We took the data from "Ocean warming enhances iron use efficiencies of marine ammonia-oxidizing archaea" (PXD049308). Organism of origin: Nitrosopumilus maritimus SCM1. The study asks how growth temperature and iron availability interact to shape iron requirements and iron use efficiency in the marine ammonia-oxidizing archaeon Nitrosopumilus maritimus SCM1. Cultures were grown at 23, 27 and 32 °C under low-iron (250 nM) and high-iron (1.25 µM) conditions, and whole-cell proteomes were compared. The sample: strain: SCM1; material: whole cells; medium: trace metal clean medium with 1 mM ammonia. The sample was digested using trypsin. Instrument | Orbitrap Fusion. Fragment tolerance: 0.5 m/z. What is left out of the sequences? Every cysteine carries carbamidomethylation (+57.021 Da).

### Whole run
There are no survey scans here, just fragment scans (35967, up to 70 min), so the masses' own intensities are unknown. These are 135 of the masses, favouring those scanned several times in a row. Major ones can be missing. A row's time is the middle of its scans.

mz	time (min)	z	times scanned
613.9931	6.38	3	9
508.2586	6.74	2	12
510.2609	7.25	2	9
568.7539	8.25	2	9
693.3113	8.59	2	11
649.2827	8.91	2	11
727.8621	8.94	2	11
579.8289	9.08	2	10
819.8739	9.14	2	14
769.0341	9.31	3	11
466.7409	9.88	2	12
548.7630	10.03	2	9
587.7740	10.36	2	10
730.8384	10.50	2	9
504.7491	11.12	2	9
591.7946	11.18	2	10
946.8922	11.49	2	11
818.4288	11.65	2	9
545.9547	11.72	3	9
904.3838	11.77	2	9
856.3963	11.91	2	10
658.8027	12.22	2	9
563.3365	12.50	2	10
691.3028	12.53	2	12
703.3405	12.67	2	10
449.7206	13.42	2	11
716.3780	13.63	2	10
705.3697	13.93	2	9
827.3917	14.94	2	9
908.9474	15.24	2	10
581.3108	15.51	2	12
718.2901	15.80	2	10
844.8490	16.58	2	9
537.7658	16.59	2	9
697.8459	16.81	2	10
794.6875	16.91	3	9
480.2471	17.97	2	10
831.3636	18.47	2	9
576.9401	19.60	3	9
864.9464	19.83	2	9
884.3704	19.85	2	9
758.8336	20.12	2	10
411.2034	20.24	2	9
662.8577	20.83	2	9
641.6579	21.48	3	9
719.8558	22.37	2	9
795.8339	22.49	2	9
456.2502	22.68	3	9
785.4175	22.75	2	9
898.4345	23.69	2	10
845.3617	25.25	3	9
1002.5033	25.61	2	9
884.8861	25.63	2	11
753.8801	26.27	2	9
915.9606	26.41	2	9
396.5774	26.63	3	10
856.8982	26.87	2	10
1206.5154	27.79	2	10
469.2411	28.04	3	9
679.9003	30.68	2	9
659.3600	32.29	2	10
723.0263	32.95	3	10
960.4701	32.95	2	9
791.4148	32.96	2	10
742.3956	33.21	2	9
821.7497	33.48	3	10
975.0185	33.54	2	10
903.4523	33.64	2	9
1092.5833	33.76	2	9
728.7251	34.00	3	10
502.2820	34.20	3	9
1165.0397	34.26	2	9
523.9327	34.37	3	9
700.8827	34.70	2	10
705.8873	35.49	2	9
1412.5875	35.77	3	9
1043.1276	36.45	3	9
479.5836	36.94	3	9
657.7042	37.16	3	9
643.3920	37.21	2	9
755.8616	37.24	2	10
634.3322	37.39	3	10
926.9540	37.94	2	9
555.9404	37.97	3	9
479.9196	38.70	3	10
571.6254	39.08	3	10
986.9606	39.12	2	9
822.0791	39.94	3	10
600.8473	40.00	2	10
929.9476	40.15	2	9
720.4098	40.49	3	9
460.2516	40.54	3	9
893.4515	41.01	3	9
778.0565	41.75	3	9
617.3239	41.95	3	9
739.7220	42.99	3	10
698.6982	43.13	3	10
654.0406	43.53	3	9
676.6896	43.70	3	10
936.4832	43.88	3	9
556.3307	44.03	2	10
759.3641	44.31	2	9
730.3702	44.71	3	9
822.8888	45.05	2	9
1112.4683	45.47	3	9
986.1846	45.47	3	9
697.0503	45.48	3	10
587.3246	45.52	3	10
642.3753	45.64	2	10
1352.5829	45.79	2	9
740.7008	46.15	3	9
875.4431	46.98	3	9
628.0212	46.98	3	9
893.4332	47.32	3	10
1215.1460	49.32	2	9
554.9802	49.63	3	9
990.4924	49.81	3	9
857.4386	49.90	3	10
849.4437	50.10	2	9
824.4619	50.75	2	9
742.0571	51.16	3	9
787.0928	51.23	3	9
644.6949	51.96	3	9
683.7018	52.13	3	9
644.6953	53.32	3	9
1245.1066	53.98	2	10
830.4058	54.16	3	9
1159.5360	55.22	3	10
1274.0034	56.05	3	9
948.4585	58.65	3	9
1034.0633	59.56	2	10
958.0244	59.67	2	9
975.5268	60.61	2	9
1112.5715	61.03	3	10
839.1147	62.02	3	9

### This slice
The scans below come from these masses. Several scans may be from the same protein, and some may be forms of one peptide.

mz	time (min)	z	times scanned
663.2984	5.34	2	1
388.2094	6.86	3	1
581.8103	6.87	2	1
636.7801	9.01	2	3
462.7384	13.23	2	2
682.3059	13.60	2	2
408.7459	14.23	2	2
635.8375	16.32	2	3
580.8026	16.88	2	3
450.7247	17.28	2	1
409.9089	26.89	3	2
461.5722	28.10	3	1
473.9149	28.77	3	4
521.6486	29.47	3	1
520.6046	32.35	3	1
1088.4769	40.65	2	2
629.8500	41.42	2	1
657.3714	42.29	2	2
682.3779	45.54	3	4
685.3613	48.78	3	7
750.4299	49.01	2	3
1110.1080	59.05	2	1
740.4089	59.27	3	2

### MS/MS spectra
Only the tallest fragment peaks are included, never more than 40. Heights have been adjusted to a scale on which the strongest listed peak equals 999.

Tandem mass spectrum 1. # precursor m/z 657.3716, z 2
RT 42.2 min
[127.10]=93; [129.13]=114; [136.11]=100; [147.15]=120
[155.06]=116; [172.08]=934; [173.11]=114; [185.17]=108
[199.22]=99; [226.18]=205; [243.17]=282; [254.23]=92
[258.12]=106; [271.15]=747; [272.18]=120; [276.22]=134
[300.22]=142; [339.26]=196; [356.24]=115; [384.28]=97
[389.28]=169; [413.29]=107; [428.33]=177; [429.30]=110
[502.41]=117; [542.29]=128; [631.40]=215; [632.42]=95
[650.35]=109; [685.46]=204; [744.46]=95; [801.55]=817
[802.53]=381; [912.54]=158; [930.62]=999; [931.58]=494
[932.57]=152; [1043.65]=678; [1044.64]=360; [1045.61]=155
Candidate: GNVLEGIELLEK
Confidence in the match: 0.99
Protein: Isoleucine--tRNA ligase (Nmar_1120, A9A4N8)
Labelled peaks:
| m/z | ion |
|---|---|
| 129.13 | y1-H2O |
| 147.15 | y1 |
| 155.06 | b2-NH3 |
| 172.08 | b2 |
| 243.17 | a3 |
| 254.23 | b3-NH3 |
| 258.12 | y2-H2O |
| 271.15 | b3 |
| 276.22 | y2 |
| 356.24 | a4 |
| 384.28 | b4 |
| 389.28 | y3 |
| 502.41 | y4 |
| 631.40 | y5 |
| 632.42 | y5 13C |
| 744.46 | y6 |
| 801.55 | y7 |
| 802.53 | y7 13C |
| 912.54 | y8-H2O |
| 930.62 | y8 |
| 931.58 | y8 13C |
| 1043.65 | y9 |
| 1044.64 | y9 13C |

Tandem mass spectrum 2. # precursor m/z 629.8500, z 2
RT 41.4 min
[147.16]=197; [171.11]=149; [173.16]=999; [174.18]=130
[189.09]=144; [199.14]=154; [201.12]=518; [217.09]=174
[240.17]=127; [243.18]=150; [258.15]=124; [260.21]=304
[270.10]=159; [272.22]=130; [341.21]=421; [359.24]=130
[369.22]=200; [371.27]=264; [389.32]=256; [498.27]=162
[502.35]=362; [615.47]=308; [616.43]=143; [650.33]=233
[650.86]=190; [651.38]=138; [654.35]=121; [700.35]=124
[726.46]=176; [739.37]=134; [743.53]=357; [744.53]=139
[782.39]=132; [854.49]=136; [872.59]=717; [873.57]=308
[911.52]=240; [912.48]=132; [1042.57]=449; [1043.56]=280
Candidate: ESGLEQILELK
Confidence in the match: 0.99
Protein: Isoleucine--tRNA ligase (Nmar_1120, A9A4N8)
Labelled peaks:
| m/z | ion |
|---|---|
| 147.16 | y1 |
| 189.09 | a2 |
| 199.14 | b2-H2O |
| 217.09 | b2 |
| 243.18 | y2-NH3 |
| 260.21 | y2 |
| 359.24 | a4 |
| 369.22 | b4-H2O |
| 371.27 | y3-H2O |
| 389.32 | y3 |
| 498.27 | b5-H2O |
| 502.35 | y4 |
| 615.47 | y5 |
| 616.43 | y5 13C |
| 726.46 | y6-NH3 |
| 739.37 | b7-H2O |
| 743.53 | y6 |
| 744.53 | y6 13C |
| 872.59 | y7 |
| 873.57 | y7 13C |
| 1042.57 | y9 |
| 1043.56 | y9 13C |

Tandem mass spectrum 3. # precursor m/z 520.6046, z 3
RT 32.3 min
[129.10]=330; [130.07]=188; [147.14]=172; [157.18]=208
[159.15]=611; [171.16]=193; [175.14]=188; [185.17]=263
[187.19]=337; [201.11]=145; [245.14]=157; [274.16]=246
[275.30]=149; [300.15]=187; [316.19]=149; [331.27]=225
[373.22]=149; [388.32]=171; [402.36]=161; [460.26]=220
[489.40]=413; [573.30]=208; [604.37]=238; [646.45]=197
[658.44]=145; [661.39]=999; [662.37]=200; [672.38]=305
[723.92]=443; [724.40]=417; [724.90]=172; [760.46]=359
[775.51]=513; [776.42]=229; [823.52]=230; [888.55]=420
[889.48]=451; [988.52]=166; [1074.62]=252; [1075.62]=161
Candidate: SAENPDDVLTEKIK as its M+1 isotope
Confidence in the match: 0.20
Competing matches: CRVNSAAFPAPIEK (0.10); another sequence or form (0.70)
Labelled peaks (top candidate):
| m/z | ion |
|---|---|
| 129.10 | y1-H2O |
| 147.14 | y1 |
| 159.15 | b2 |
| 316.19 | y8³⁺ |
| 388.32 | y3 |
| 402.36 | b4 |

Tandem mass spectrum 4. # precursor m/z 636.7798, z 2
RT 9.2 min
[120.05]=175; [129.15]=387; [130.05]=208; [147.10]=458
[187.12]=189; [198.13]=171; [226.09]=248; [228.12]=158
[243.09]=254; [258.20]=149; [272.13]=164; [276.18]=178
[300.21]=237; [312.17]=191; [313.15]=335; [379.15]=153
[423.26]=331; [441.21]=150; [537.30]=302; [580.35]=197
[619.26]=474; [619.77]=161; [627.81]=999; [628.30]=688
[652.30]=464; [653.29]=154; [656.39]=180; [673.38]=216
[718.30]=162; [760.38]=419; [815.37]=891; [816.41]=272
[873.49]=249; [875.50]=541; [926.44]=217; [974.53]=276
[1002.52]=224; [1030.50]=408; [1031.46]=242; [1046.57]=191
Candidate: QNSQYDNFEK
Confidence in the match: 0.99
Protein: Isoleucine--tRNA ligase (Nmar_1120, A9A4N8)
Labelled peaks:
| m/z | ion |
|---|---|
| 120.05 | Imm-F |
| 129.15 | y1-H2O |
| 147.10 | y1 |
| 226.09 | b2-NH3 |
| 243.09 | b2 |
| 258.20 | y2-H2O |
| 276.18 | y2 |
| 312.17 | b3-H2O |
| 313.15 | b3-NH3 |
| 423.26 | y3 |
| 441.21 | b4-NH3 |
| 537.30 | y4 |
| 627.81 | parent-H2O²⁺ |
| 652.30 | y5 |
| 653.29 | y5 13C |
| 718.30 | b6-H2O |
| 815.37 | y6 |
| 816.41 | y6 13C |
| 926.44 | y7-NH3 |
| 1030.50 | y8 |
| 1031.46 | y8 13C |

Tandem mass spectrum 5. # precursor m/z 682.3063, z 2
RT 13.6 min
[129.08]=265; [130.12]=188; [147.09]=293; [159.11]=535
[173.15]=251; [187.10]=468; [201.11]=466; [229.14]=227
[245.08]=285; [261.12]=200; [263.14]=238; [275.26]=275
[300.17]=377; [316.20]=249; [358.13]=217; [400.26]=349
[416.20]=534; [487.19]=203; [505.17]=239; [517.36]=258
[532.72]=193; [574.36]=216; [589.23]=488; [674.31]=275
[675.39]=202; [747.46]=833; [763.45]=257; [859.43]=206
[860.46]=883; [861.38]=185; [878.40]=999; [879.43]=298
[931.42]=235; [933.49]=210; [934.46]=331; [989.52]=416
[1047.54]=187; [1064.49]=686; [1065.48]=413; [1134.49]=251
Candidate: GELWDEDEDKK
Confidence in the match: 0.99
Protein: Isoleucine--tRNA ligase (Nmar_1120, A9A4N8)
Labelled peaks:
| m/z | ion |
|---|---|
| 129.08 | y1-H2O |
| 147.09 | y1 |
| 187.10 | b2 |
| 275.26 | y2 |
| 300.17 | b3 |
| 532.72 | y8²⁺ |
| 589.23 | y9²⁺ |
| 763.45 | y6 |
| 878.40 | y7 |
| 879.43 | y7 13C |
| 1047.54 | y8-NH3 |
| 1064.49 | y8 |
| 1065.48 | y8 13C |

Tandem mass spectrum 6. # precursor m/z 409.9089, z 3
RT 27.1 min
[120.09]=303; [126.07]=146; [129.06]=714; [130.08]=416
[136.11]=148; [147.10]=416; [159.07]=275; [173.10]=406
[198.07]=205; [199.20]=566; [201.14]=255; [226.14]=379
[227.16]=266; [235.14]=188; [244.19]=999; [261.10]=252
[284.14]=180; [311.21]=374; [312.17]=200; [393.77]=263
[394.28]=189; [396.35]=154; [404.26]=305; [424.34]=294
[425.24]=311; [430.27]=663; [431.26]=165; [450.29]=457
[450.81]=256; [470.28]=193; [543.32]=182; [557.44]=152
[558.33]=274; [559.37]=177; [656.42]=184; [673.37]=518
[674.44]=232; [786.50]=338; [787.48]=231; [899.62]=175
Candidate: QSILLDKWPK
Confidence in the match: 0.99
Protein: Isoleucine--tRNA ligase (Nmar_1120, A9A4N8)
Labelled peaks:
| m/z | ion |
|---|---|
| 129.06 | y1-H2O |
| 147.10 | y1 |
| 159.07 | Imm-W |
| 198.07 | b2-H2O |
| 226.14 | y2-H2O |
| 244.19 | y2 |
| 311.21 | b3-H2O |
| 393.77 | y6²⁺ |
| 404.26 | parent-H2O³⁺ |
| 424.34 | b4-H2O |
| 425.24 | b4-NH3 |
| 430.27 | y3 |
| 431.26 | y3 13C |
| 450.29 | y7²⁺ |
| 558.33 | y4 |
| 673.37 | y5 |
| 674.44 | y5 13C |
| 786.50 | y6 |
| 899.62 | y7 |

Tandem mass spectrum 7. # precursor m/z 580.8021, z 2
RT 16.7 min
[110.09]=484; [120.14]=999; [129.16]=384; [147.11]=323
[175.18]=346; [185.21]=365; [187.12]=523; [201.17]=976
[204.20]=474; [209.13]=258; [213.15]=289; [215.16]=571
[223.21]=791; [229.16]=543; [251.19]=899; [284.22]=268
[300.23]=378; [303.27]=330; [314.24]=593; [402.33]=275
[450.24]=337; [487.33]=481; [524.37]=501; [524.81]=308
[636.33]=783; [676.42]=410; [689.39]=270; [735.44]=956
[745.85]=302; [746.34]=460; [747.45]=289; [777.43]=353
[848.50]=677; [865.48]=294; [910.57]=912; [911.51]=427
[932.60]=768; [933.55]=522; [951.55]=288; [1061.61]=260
Candidate: VENETWVVGK
Confidence in the match: 0.99
Protein: Isoleucine--tRNA ligase (Nmar_1120, A9A4N8)
Labelled peaks:
| m/z | ion |
|---|---|
| 129.16 | y1-H2O |
| 147.11 | y1 |
| 201.17 | a2 |
| 204.20 | y2 |
| 229.16 | b2 |
| 303.27 | y3 |
| 402.33 | y4 |
| 689.39 | y6 |
| 932.60 | y8 |
| 933.55 | y8 13C |
| 1061.61 | y9 |

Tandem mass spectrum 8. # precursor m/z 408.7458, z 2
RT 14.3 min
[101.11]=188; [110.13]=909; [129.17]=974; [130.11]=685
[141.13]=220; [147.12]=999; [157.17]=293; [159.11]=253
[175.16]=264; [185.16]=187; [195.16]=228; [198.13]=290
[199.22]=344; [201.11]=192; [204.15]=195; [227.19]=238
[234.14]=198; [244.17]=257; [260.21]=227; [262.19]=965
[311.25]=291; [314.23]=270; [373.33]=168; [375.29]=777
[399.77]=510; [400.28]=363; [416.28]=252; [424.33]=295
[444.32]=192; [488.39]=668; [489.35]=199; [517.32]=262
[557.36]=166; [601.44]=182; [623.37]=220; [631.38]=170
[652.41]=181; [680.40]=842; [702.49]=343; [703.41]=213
Relative to scan 6, this peptide measures about 411.23 Da lighter. Recurring here: scan 6's y1. Moved by the same mass: scan 6's y5 to 262.19 (y2 here), y6 to 375.29 (y3 here), y7 to 488.39 (y4 here).
Candidate: QSILLDK
Confidence in the match: 0.99
Protein: Isoleucine--tRNA ligase (Nmar_1120, A9A4N8)
Labelled peaks:
| m/z | ion |
|---|---|
| 101.11 | a1 |
| 129.17 | y1-H2O |
| 147.12 | y1 |
| 198.13 | b2-H2O |
| 199.22 | b2-NH3 |
| 244.17 | y2-H2O |
| 262.19 | y2 |
| 311.25 | b3-H2O |
| 375.29 | y3 |
| 399.77 | parent-H2O²⁺ |
| 424.33 | b4-H2O |
| 488.39 | y4 |
| 489.35 | y4 13C |
| 601.44 | y5 |
| 652.41 | b6-H2O |

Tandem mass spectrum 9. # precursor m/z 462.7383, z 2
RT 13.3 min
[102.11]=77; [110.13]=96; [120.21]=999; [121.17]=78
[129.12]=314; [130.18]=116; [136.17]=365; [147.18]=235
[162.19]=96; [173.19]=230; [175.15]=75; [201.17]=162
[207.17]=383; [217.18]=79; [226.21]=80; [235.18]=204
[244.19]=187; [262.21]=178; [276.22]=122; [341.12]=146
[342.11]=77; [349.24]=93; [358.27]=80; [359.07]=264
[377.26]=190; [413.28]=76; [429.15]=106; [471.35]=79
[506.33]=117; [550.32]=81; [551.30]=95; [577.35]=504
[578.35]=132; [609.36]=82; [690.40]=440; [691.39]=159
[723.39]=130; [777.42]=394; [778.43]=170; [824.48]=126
Candidate: FSIAETEK
Confidence in the match: 0.99
Protein: Isoleucine--tRNA ligase (Nmar_1120, A9A4N8)
Labelled peaks:
| m/z | ion |
|---|---|
| 129.12 | y1-H2O |
| 147.18 | y1 |
| 207.17 | a2 |
| 217.18 | b2-H2O |
| 235.18 | b2 |
| 276.22 | y2 |
| 377.26 | y3 |
| 506.33 | y4 |
| 577.35 | y5 |
| 578.35 | y5 13C |
| 690.40 | y6 |
| 691.39 | y6 13C |
| 777.42 | y7 |
| 778.43 | b7 |

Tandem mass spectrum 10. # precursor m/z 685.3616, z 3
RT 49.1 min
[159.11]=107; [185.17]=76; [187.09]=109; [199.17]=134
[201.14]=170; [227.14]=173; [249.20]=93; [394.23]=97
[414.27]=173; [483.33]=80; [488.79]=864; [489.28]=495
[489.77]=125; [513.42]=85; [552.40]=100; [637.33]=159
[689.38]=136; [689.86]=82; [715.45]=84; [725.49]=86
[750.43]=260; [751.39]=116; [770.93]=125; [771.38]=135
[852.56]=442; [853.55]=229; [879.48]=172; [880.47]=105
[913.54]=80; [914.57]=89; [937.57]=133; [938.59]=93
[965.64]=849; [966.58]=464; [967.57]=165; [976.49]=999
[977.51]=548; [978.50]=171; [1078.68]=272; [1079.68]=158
Candidate: YIHPLLDLIPELNECSK
Confidence in the match: 0.99
Protein: Isoleucine--tRNA ligase (Nmar_1120, A9A4N8)
Labelled peaks:
| m/z | ion |
|---|---|
| 249.20 | a2 |
| 394.23 | y3 |
| 414.27 | b3 |
| 483.33 | b8²⁺ or a4 |
| 488.79 | y8²⁺ |
| 637.33 | y5 |
| 750.43 | y6 |
| 751.39 | y6 13C |
| 852.56 | b7 |
| 853.55 | b7 13C |
| 879.48 | y7 |
| 880.47 | y7 13C |
| 965.64 | b8 |
| 966.58 | b8 13C |
| 976.49 | y8 |
| 977.51 | y8 13C |
| 1078.68 | b9 |
| 1079.68 | b9 13C |

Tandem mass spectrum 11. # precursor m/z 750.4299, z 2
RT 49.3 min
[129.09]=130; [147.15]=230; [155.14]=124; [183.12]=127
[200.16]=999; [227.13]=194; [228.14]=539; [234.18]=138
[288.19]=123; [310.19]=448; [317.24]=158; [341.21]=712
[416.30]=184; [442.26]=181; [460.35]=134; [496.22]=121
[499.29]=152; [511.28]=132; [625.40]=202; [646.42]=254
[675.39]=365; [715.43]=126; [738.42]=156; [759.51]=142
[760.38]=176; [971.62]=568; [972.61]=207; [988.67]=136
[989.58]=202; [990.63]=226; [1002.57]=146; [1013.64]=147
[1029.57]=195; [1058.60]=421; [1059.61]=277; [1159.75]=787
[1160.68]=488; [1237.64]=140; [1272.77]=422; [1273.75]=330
Candidate: NLLTSPDIWLLSK
Confidence in the match: 0.99
Protein: Isoleucine--tRNA ligase (Nmar_1120, A9A4N8)
Labelled peaks:
| m/z | ion |
|---|---|
| 129.09 | y1-H2O |
| 147.15 | y1 |
| 200.16 | a2 |
| 228.14 | b2 |
| 234.18 | y2 |
| 341.21 | b3 |
| 442.26 | b4 |
| 460.35 | y4 |
| 511.28 | b5-H2O |
| 646.42 | y5 |
| 759.51 | y6 |
| 971.62 | y8 |
| 972.61 | y8 13C |
| 1058.60 | y9 |
| 1059.61 | y9 13C |
| 1159.75 | y10 |
| 1160.68 | y10 13C |
| 1272.77 | y11 |
| 1273.75 | y11 13C |

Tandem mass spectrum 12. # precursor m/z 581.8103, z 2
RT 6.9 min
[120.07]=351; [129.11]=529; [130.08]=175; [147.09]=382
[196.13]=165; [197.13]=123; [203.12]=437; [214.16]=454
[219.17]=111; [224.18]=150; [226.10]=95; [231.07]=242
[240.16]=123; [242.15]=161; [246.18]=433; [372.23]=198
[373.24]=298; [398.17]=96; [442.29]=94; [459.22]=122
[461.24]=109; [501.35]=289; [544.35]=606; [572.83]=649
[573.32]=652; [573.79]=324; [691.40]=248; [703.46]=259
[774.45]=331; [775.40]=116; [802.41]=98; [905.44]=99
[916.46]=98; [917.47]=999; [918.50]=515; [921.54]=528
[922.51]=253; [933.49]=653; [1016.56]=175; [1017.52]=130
Candidate: QIFASDKPEK
Confidence in the match: 0.99
Protein: Isoleucine--tRNA ligase (Nmar_1120, A9A4N8)
Labelled peaks:
| m/z | ion |
|---|---|
| 120.07 | Imm-F |
| 129.11 | y1-H2O |
| 147.09 | y1 |
| 214.16 | a2 |
| 224.18 | b2-H2O |
| 242.15 | b2 |
| 372.23 | b3-NH3 |
| 373.24 | y3 |
| 442.29 | b4-H2O |
| 461.24 | y8²⁺ |
| 501.35 | y4 |
| 572.83 | parent-H2O²⁺ |
| 703.46 | y6 |
| 774.45 | y7 |
| 775.40 | y7 13C |
| 921.54 | y8 |
| 922.51 | y8 13C |
| 1016.56 | b9 |

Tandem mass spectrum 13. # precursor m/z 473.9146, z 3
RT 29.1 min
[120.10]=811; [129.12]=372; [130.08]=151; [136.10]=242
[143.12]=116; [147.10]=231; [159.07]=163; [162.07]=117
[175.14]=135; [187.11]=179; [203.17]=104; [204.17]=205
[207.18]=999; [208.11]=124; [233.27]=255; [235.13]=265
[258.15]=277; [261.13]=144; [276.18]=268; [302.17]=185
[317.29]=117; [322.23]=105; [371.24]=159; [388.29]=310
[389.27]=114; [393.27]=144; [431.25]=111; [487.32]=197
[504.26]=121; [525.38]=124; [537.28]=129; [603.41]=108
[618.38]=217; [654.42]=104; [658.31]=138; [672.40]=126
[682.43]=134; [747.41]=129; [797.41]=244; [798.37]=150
Candidate: SFLFQGHVLDEK
Confidence in the match: 0.98
Protein: Isoleucine--tRNA ligase (Nmar_1120, A9A4N8)
Labelled peaks:
| m/z | ion |
|---|---|
| 120.10 | Imm-F |
| 129.12 | y1-H2O |
| 147.10 | y1 |
| 207.18 | a2 |
| 235.13 | b2 |
| 258.15 | y2-H2O |
| 276.18 | y2 |
| 302.17 | y5²⁺ |
| 487.32 | y4-NH3 |
| 504.26 | y4 |
| 603.41 | y5 |
| 797.41 | y7 |
| 798.37 | y7 13C |

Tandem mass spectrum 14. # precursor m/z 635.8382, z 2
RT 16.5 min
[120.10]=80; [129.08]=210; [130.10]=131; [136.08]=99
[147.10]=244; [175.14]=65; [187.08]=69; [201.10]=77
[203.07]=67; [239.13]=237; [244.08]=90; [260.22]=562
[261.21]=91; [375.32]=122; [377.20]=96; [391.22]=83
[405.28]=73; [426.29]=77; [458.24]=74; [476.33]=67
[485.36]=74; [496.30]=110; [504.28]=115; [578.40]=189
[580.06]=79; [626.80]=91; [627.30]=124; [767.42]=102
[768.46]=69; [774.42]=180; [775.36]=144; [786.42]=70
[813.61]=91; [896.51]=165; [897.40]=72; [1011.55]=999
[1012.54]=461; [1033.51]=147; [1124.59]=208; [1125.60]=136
Candidate: DADRPIVEDLK
Confidence in the match: 0.99
Protein: Isoleucine--tRNA ligase (Nmar_1120, A9A4N8)
Labelled peaks:
| m/z | ion |
|---|---|
| 129.08 | y1-H2O |
| 147.10 | y1 |
| 187.08 | b2 |
| 260.22 | y2 |
| 375.32 | y3 |
| 458.24 | b4 |
| 476.33 | y8-H2O²⁺ |
| 485.36 | y8²⁺ |
| 504.28 | y4 |
| 578.40 | y10²⁺ |
| 626.80 | parent-H2O²⁺ |
| 767.42 | b7 |
| 813.61 | y7 |
| 896.51 | b8 |
| 897.40 | b8 13C |
| 1011.55 | b9 |
| 1012.54 | b9 13C |
| 1124.59 | b10 |
| 1125.60 | b10 13C |

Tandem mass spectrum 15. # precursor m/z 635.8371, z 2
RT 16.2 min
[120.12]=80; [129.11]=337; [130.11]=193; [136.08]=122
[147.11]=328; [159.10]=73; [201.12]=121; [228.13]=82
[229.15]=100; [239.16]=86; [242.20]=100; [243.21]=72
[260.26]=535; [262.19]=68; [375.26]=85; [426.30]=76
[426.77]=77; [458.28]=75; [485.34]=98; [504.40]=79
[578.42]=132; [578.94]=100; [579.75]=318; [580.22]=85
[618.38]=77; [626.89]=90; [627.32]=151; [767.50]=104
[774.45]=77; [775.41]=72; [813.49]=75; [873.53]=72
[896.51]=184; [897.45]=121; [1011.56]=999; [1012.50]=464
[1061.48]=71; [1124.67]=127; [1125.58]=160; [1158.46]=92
The same precursor as scan 14 and at about the same time. The peaks in common include that scan's b10, y1, y2, y3, y4, y7, y8²⁺ and y10²⁺.
Candidate: DADRPIVEDLK
Confidence in the match: 0.99
Protein: Isoleucine--tRNA ligase (Nmar_1120, A9A4N8)
Labelled peaks:
| m/z | ion |
|---|---|
| 129.11 | y1-H2O |
| 147.11 | y1 |
| 159.10 | a2 |
| 242.20 | y2-H2O |
| 260.26 | y2 |
| 375.26 | y3 |
| 458.28 | b4 |
| 485.34 | y8²⁺ |
| 504.40 | y4 |
| 578.42 | y10²⁺ |
| 626.89 | parent-H2O²⁺ |
| 767.50 | b7 |
| 813.49 | y7 |
| 896.51 | b8 |
| 897.45 | b8 13C |
| 1011.56 | b9 |
| 1012.50 | b9 13C |
| 1124.67 | b10 |

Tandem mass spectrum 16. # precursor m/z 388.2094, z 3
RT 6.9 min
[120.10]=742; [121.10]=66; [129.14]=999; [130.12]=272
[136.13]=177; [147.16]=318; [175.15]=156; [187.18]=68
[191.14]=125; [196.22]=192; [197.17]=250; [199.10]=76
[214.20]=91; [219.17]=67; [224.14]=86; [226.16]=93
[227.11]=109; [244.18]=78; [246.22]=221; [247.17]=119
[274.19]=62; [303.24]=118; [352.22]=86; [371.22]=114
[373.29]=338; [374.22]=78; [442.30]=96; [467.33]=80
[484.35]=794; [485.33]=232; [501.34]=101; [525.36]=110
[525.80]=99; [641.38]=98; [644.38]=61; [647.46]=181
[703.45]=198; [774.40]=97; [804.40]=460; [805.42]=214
The same neutral mass as scan 12, at another charge and at about the same time. The peaks in common include that scan's y1, y3, y4, y6 and y7.
Candidate: QIFASDKPEK
Confidence in the match: 0.98
Protein: Isoleucine--tRNA ligase (Nmar_1120, A9A4N8)
Labelled peaks:
| m/z | ion |
|---|---|
| 120.10 | Imm-F |
| 129.14 | y1-H2O |
| 147.16 | y1 |
| 187.18 | y3²⁺ |
| 214.20 | a2 |
| 224.14 | b2-H2O |
| 274.19 | b5²⁺ |
| 352.22 | y6²⁺ |
| 371.22 | b3-H2O |
| 373.29 | y3 |
| 374.22 | y3 13C |
| 442.30 | b4-H2O |
| 484.35 | y4-NH3 |
| 485.33 | y4-NH3 13C |
| 501.34 | y4 |
| 644.38 | b6-H2O |
| 703.45 | y6 |
| 774.40 | y7 |

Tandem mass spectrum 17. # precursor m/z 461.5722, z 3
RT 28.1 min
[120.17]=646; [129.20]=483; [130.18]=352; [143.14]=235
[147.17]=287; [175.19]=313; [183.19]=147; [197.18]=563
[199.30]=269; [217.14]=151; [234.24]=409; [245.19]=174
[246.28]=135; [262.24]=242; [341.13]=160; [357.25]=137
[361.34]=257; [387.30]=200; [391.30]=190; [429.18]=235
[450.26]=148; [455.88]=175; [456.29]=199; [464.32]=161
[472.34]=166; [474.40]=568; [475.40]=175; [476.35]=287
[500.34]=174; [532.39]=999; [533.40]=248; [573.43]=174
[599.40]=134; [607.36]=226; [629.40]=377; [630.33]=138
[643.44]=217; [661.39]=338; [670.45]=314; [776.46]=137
Candidate: TRLEEFMTEVK
Confidence in the match: 0.99
Protein: Isoleucine--tRNA ligase (Nmar_1120, A9A4N8)
Labelled peaks:
| m/z | ion |
|---|---|
| 120.17 | Imm-F |
| 129.20 | y1-H2O |
| 147.17 | y1 |
| 357.25 | y3-H2O |
| 455.88 | parent-H2O³⁺ |
| 472.34 | a4 |
| 476.35 | y4 |
| 500.34 | b4 |
| 607.36 | y5 |
| 629.40 | b5 |
| 630.33 | b5 13C |
| 776.46 | b6 |

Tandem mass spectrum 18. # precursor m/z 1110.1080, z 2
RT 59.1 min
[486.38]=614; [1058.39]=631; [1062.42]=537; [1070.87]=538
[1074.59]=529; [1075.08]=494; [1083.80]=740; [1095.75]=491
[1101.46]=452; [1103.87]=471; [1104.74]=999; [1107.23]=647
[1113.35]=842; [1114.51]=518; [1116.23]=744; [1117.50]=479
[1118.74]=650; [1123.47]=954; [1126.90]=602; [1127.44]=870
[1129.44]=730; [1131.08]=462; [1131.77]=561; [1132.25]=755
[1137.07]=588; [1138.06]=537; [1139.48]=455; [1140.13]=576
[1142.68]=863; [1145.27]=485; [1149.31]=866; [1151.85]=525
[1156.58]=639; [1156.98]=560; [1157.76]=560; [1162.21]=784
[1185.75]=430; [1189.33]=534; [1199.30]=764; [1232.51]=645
Candidate: AIDDFIINNLSQIYIPITR
Confidence in the match: 0.50
Competing matches: SFRQISRELDISTPTIQAR as its M+1 isotope (0.05); another sequence or form (0.45)
Protein: Isoleucine--tRNA ligase (Nmar_1120, A9A4N8), if the peptide is right
Labelled peaks (top candidate):
| m/z | ion |
|---|---|
| 486.38 | y4 |
| 1074.59 | y18²⁺ |
| 1101.46 | parent-H2O²⁺ |
| 1129.44 | b10 |

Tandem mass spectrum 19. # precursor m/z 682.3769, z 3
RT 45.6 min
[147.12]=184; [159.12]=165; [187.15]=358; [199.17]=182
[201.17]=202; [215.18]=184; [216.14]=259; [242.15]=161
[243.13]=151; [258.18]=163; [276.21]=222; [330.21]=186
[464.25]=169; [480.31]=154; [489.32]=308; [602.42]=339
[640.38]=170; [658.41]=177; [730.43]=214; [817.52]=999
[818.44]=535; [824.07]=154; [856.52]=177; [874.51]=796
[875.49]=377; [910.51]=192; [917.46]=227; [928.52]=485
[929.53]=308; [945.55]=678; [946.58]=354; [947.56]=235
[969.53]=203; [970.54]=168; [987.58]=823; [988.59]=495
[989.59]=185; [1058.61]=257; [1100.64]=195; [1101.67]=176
Candidate: SKLESLSELLQSQLNVEK
Confidence in the match: 0.99
Protein: Isoleucine--tRNA ligase (Nmar_1120, A9A4N8)
Labelled peaks:
| m/z | ion |
|---|---|
| 147.12 | y1 |
| 199.17 | b2-NH3 |
| 216.14 | b2 |
| 258.18 | y2-H2O |
| 276.21 | y2 |
| 489.32 | y4 |
| 602.42 | y5 |
| 640.38 | b6-H2O |
| 658.41 | b6 or b12²⁺ |
| 730.43 | y6 |
| 817.52 | y7 |
| 818.44 | y7 13C |
| 856.52 | b8-H2O |
| 874.51 | b8 |
| 875.49 | b8 13C |
| 928.52 | y8-NH3 |
| 929.53 | y8-NH3 13C |
| 945.55 | y8 |
| 946.58 | y8 13C |
| 969.53 | b9-H2O |
| 987.58 | b9 |
| 988.59 | b9 13C |
| 1058.61 | y9 |
| 1100.64 | b10 |

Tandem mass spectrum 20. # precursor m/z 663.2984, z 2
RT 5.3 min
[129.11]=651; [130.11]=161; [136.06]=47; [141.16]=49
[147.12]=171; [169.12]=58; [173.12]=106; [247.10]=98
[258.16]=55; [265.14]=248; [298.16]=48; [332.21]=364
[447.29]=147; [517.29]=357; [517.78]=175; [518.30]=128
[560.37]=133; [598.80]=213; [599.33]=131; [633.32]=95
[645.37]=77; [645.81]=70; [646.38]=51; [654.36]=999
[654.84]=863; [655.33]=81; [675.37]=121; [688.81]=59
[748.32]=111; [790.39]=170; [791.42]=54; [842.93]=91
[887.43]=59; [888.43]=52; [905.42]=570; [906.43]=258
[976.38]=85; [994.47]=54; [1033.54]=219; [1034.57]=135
Candidate: EYKDDDIDGQK
Confidence in the match: 0.99
Protein: Isoleucine--tRNA ligase (Nmar_1120, A9A4N8)
Labelled peaks:
| m/z | ion |
|---|---|
| 129.11 | y1-H2O |
| 136.06 | Imm-Y |
| 147.12 | y1 |
| 258.16 | y2-NH3 |
| 265.14 | a2 |
| 332.21 | y3 |
| 447.29 | y4 |
| 517.29 | y9²⁺ |
| 560.37 | y5 |
| 598.80 | y10²⁺ |
| 633.32 | b5-H2O |
| 654.36 | parent-H2O²⁺ |
| 675.37 | y6 |
| 748.32 | b6-H2O |
| 790.39 | y7 |
| 791.42 | y7 13C |
| 887.43 | y8-H2O |
| 905.42 | y8 |
| 906.43 | y8 13C |
| 976.38 | b8-H2O |
| 994.47 | b8 |
| 1033.54 | y9 |
| 1034.57 | y9 13C |

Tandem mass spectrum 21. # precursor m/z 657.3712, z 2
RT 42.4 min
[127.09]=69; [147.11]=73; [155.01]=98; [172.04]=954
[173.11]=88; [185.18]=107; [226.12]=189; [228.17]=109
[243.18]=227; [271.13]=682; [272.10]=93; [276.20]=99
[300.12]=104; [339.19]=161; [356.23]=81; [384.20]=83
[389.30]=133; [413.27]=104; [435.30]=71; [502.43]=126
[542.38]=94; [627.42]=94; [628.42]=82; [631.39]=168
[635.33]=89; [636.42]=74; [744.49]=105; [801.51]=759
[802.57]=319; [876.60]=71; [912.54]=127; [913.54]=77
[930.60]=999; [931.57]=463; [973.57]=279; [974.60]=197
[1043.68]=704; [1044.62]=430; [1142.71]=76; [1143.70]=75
Same precursor as scan 1 and at about the same time. The peaks in common include that scan's y2, y3, y4, y5, y6, y7, y8 and y9.
Candidate: GNVLEGIELLEK
Confidence in the match: 0.99
Protein: Isoleucine--tRNA ligase (Nmar_1120, A9A4N8)
Labelled peaks:
| m/z | ion |
|---|---|
| 147.11 | y1 |
| 155.01 | b2-NH3 |
| 172.04 | b2 |
| 243.18 | a3 |
| 271.13 | b3 |
| 276.20 | y2 |
| 356.23 | a4 |
| 384.20 | b4 |
| 389.30 | y3 |
| 502.43 | y4 |
| 542.38 | a6 |
| 631.39 | y5 |
| 744.49 | y6 |
| 801.51 | y7 |
| 802.57 | y7 13C |
| 912.54 | y8-H2O |
| 930.60 | y8 |
| 931.57 | y8 13C |
| 1043.68 | y9 |
| 1044.62 | y9 13C |
| 1142.71 | y10 |

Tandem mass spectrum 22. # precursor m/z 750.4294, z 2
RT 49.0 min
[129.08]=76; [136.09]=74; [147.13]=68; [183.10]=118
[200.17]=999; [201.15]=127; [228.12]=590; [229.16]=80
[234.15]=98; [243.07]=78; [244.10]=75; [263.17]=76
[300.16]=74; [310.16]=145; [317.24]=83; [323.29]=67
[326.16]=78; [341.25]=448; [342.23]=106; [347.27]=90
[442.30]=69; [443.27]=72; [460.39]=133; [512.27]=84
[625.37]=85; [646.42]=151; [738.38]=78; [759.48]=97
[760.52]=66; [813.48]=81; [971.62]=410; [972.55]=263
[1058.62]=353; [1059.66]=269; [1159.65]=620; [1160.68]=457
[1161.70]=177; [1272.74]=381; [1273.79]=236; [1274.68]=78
Same precursor as scan 11 and at about the same time. The peaks in common include that scan's y2, y4, y5, y6, y8, y9, y10 and y11.
Candidate: NLLTSPDIWLLSK
Confidence in the match: 0.99
Protein: Isoleucine--tRNA ligase (Nmar_1120, A9A4N8)
Labelled peaks:
| m/z | ion |
|---|---|
| 129.08 | y1-H2O |
| 147.13 | y1 |
| 200.17 | a2 |
| 228.12 | b2 |
| 234.15 | y2 |
| 323.29 | b3-H2O |
| 341.25 | b3 |
| 347.27 | y3 |
| 443.27 | y4-NH3 |
| 460.39 | y4 |
| 512.27 | b5-NH3 |
| 646.42 | y5 |
| 759.48 | y6 |
| 971.62 | y8 |
| 972.55 | y8 13C |
| 1058.62 | y9 |
| 1059.66 | y9 13C |
| 1159.65 | y10 |
| 1160.68 | y10 13C |
| 1272.74 | y11 |
| 1273.79 | y11 13C |

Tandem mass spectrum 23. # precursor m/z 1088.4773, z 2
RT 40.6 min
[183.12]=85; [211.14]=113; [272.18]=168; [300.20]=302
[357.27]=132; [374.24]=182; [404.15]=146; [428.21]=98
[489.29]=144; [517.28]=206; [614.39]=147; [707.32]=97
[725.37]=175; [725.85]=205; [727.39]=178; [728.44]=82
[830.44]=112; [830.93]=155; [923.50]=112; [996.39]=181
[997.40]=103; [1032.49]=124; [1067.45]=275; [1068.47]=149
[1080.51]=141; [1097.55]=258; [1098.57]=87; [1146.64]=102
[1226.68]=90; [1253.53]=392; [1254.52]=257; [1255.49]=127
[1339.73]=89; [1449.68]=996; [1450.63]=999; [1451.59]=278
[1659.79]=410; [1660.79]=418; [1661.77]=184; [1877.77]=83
Candidate: IWGCPLPVWACEECNER
Confidence in the match: 0.99
Protein: Isoleucine--tRNA ligase (Nmar_1120, A9A4N8)
Labelled peaks:
| m/z | ion |
|---|---|
| 272.18 | a2 |
| 300.20 | b2 |
| 357.27 | b3 |
| 489.29 | a4 |
| 517.28 | b4 |
| 614.39 | b5 |
| 707.32 | y5 |
| 725.37 | y11²⁺ |
| 727.39 | b6 |
| 728.44 | b6 13C |
| 830.44 | y13²⁺ |
| 923.50 | b8 |
| 996.39 | y7 |
| 997.40 | y7 13C |
| 1067.45 | y8 |
| 1068.47 | y8 13C |
| 1253.53 | y9 |
| 1254.52 | y9 13C |
| 1449.68 | y11 |
| 1450.63 | y11 13C |
| 1659.79 | y13 |
| 1660.79 | y13 13C |

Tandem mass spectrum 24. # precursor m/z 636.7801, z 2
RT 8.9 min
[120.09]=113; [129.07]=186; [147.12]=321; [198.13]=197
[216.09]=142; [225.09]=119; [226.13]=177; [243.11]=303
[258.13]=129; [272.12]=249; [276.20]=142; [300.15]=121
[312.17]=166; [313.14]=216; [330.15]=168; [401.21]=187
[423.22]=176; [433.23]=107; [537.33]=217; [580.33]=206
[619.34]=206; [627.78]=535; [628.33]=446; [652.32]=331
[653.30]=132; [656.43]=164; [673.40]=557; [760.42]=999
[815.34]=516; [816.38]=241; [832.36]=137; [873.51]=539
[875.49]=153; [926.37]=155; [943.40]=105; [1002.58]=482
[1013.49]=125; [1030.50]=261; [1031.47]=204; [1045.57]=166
The same precursor as scan 4 and at about the same time. The peaks in common include that scan's b2, y1, y2, y3, y4, y5, y6 and y8.
Candidate: QNSQYDNFEK
Confidence in the match: 0.99
Protein: Isoleucine--tRNA ligase (Nmar_1120, A9A4N8)
Labelled peaks:
| m/z | ion |
|---|---|
| 120.09 | Imm-F |
| 129.07 | y1-H2O |
| 147.12 | y1 |
| 225.09 | b2-H2O |
| 226.13 | b2-NH3 |
| 243.11 | b2 |
| 258.13 | y2-H2O |
| 276.20 | y2 |
| 312.17 | b3-H2O |
| 313.14 | b3-NH3 |
| 330.15 | b3 |
| 423.22 | y3 |
| 537.33 | y4 |
| 627.78 | parent-H2O²⁺ |
| 652.32 | y5 |
| 653.30 | y5 13C |
| 815.34 | y6 |
| 816.38 | y6 13C |
| 832.36 | b7-H2O |
| 926.37 | y7-NH3 |
| 943.40 | y7 |
| 1013.49 | y8-NH3 |
| 1030.50 | y8 |
| 1031.47 | y8 13C |

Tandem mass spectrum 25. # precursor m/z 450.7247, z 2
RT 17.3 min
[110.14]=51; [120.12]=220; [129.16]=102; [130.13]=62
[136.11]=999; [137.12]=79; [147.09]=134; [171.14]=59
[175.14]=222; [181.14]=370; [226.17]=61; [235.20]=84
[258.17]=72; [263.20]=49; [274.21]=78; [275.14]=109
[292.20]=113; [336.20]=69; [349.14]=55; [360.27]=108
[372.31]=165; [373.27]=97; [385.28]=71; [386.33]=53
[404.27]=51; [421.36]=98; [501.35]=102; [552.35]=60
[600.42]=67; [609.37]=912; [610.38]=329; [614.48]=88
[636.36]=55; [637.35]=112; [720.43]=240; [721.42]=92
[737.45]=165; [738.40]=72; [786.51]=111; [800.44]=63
Candidate: YQGMFVR
Confidence in the match: 0.99
Protein: Isoleucine--tRNA ligase (Nmar_1120, A9A4N8)
Labelled peaks:
| m/z | ion |
|---|---|
| 120.12 | Imm-F |
| 175.14 | y1 |
| 275.14 | b2-NH3 |
| 292.20 | b2 |
| 349.14 | b3 |
| 404.27 | y3-NH3 |
| 421.36 | y3 |
| 552.35 | y4 |
| 609.37 | y5 |
| 610.38 | y5 13C |
| 720.43 | y6-NH3 |
| 721.42 | y6-NH3 13C |
| 737.45 | y6 |
| 738.40 | y6 13C |

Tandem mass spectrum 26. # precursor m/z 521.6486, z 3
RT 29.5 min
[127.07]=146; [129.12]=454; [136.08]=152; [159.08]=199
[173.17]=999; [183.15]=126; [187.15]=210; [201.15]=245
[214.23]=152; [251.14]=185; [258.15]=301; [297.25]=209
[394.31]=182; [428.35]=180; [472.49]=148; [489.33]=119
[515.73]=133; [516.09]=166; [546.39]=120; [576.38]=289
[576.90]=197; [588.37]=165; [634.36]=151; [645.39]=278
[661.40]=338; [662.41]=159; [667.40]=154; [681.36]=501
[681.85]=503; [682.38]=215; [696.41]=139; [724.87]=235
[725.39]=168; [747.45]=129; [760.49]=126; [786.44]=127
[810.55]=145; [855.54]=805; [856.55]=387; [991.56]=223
Candidate: QLGLPAKPIVELER
Confidence in the match: 0.90
Protein: Isoleucine--tRNA ligase (Nmar_1120, A9A4N8)
Labelled peaks:
| m/z | ion |
|---|---|
| 214.23 | a2 |
| 394.31 | b4-H2O or b8-H2O²⁺ |
| 428.35 | y7²⁺ |
| 515.73 | parent-H2O³⁺ |
| 546.39 | y4 |
| 576.38 | y10²⁺ |
| 645.39 | y5 |
| 661.40 | y12²⁺ |
| 855.54 | y7 |
| 856.55 | y7 13C |

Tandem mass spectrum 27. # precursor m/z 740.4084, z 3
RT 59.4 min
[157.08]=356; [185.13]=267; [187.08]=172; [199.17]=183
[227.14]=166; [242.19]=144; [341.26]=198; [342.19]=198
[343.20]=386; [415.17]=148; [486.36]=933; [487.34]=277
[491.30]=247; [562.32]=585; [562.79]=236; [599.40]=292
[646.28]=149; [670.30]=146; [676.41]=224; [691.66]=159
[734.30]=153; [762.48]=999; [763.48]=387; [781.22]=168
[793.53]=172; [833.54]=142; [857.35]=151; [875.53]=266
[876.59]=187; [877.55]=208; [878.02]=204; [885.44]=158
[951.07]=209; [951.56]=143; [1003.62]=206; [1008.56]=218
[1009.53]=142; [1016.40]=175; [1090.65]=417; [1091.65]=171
Candidate: AIDDFIINNLSQIYIPITR
Confidence in the match: 0.99
Protein: Isoleucine--tRNA ligase (Nmar_1120, A9A4N8)
Labelled peaks:
| m/z | ion |
|---|---|
| 157.08 | y1-H2O or a2 |
| 185.13 | b2 |
| 415.17 | b4 |
| 486.36 | y4 |
| 487.34 | y4 13C |
| 562.32 | b5 |
| 599.40 | y5 |
| 762.48 | y6 |
| 763.48 | y6 13C |
| 875.53 | y7 |
| 876.59 | y7 13C |
| 885.44 | b8-NH3 |
| 951.56 | y16-H2O²⁺ |
| 1003.62 | y8 |
| 1016.40 | b9 |
| 1090.65 | y9 |
| 1091.65 | y9 13C |

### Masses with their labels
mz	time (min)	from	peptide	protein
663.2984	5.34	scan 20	EYKDDDIDGQK	Isoleucine--tRNA ligase (A9A4N8)
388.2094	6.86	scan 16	QIFASDKPEK	Isoleucine--tRNA ligase (A9A4N8)
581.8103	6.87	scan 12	QIFASDKPEK	Isoleucine--tRNA ligase (A9A4N8)
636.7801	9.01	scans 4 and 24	QNSQYDNFEK	Isoleucine--tRNA ligase (A9A4N8)
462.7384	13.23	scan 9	FSIAETEK	Isoleucine--tRNA ligase (A9A4N8)
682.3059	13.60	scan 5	GELWDEDEDKK	Isoleucine--tRNA ligase (A9A4N8)
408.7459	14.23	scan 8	QSILLDK	Isoleucine--tRNA ligase (A9A4N8)
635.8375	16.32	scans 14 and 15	DADRPIVEDLK	Isoleucine--tRNA ligase (A9A4N8)
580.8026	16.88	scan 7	VENETWVVGK	Isoleucine--tRNA ligase (A9A4N8)
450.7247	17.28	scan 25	YQGMFVR	Isoleucine--tRNA ligase (A9A4N8)
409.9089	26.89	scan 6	QSILLDKWPK	Isoleucine--tRNA ligase (A9A4N8)
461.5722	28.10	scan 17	TRLEEFMTEVK	Isoleucine--tRNA ligase (A9A4N8)
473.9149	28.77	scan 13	SFLFQGHVLDEK	Isoleucine--tRNA ligase (A9A4N8)
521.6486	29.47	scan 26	QLGLPAKPIVELER	Isoleucine--tRNA ligase (A9A4N8)
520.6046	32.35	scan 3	SAENPDDVLTEKIK as its M+1 isotope (only a guess)	-
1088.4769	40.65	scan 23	IWGCPLPVWACEECNER	Isoleucine--tRNA ligase (A9A4N8)
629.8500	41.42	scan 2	ESGLEQILELK	Isoleucine--tRNA ligase (A9A4N8)
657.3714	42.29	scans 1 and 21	GNVLEGIELLEK	Isoleucine--tRNA ligase (A9A4N8)
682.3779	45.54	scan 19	SKLESLSELLQSQLNVEK	Isoleucine--tRNA ligase (A9A4N8)
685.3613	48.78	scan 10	YIHPLLDLIPELNECSK	Isoleucine--tRNA ligase (A9A4N8)
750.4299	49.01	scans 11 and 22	NLLTSPDIWLLSK	Isoleucine--tRNA ligase (A9A4N8)
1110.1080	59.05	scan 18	AIDDFIINNLSQIYIPITR (uncertain)	Isoleucine--tRNA ligase (A9A4N8), if the peptide is right
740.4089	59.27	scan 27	AIDDFIINNLSQIYIPITR	Isoleucine--tRNA ligase (A9A4N8)

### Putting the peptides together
- Scans 1, 2, 4, 5, 6, 7, 8, 9, 10, 11, 12, 13, 14, 15, 16, 17, 19, 20, 21, 22, 23, 24, 25, 26 and 27: 20 peptides of Isoleucine--tRNA ligase (Nmar_1120, A9A4N8). These scans cover residues 28-37, 247-267, 287-303, 363-380, 459-475, 585-596, 605-616, 663-672, 683-695, 718-747, 788-797, 849-899 and 1049-1059 of its 1065 residues. Scan 18 may belong here too.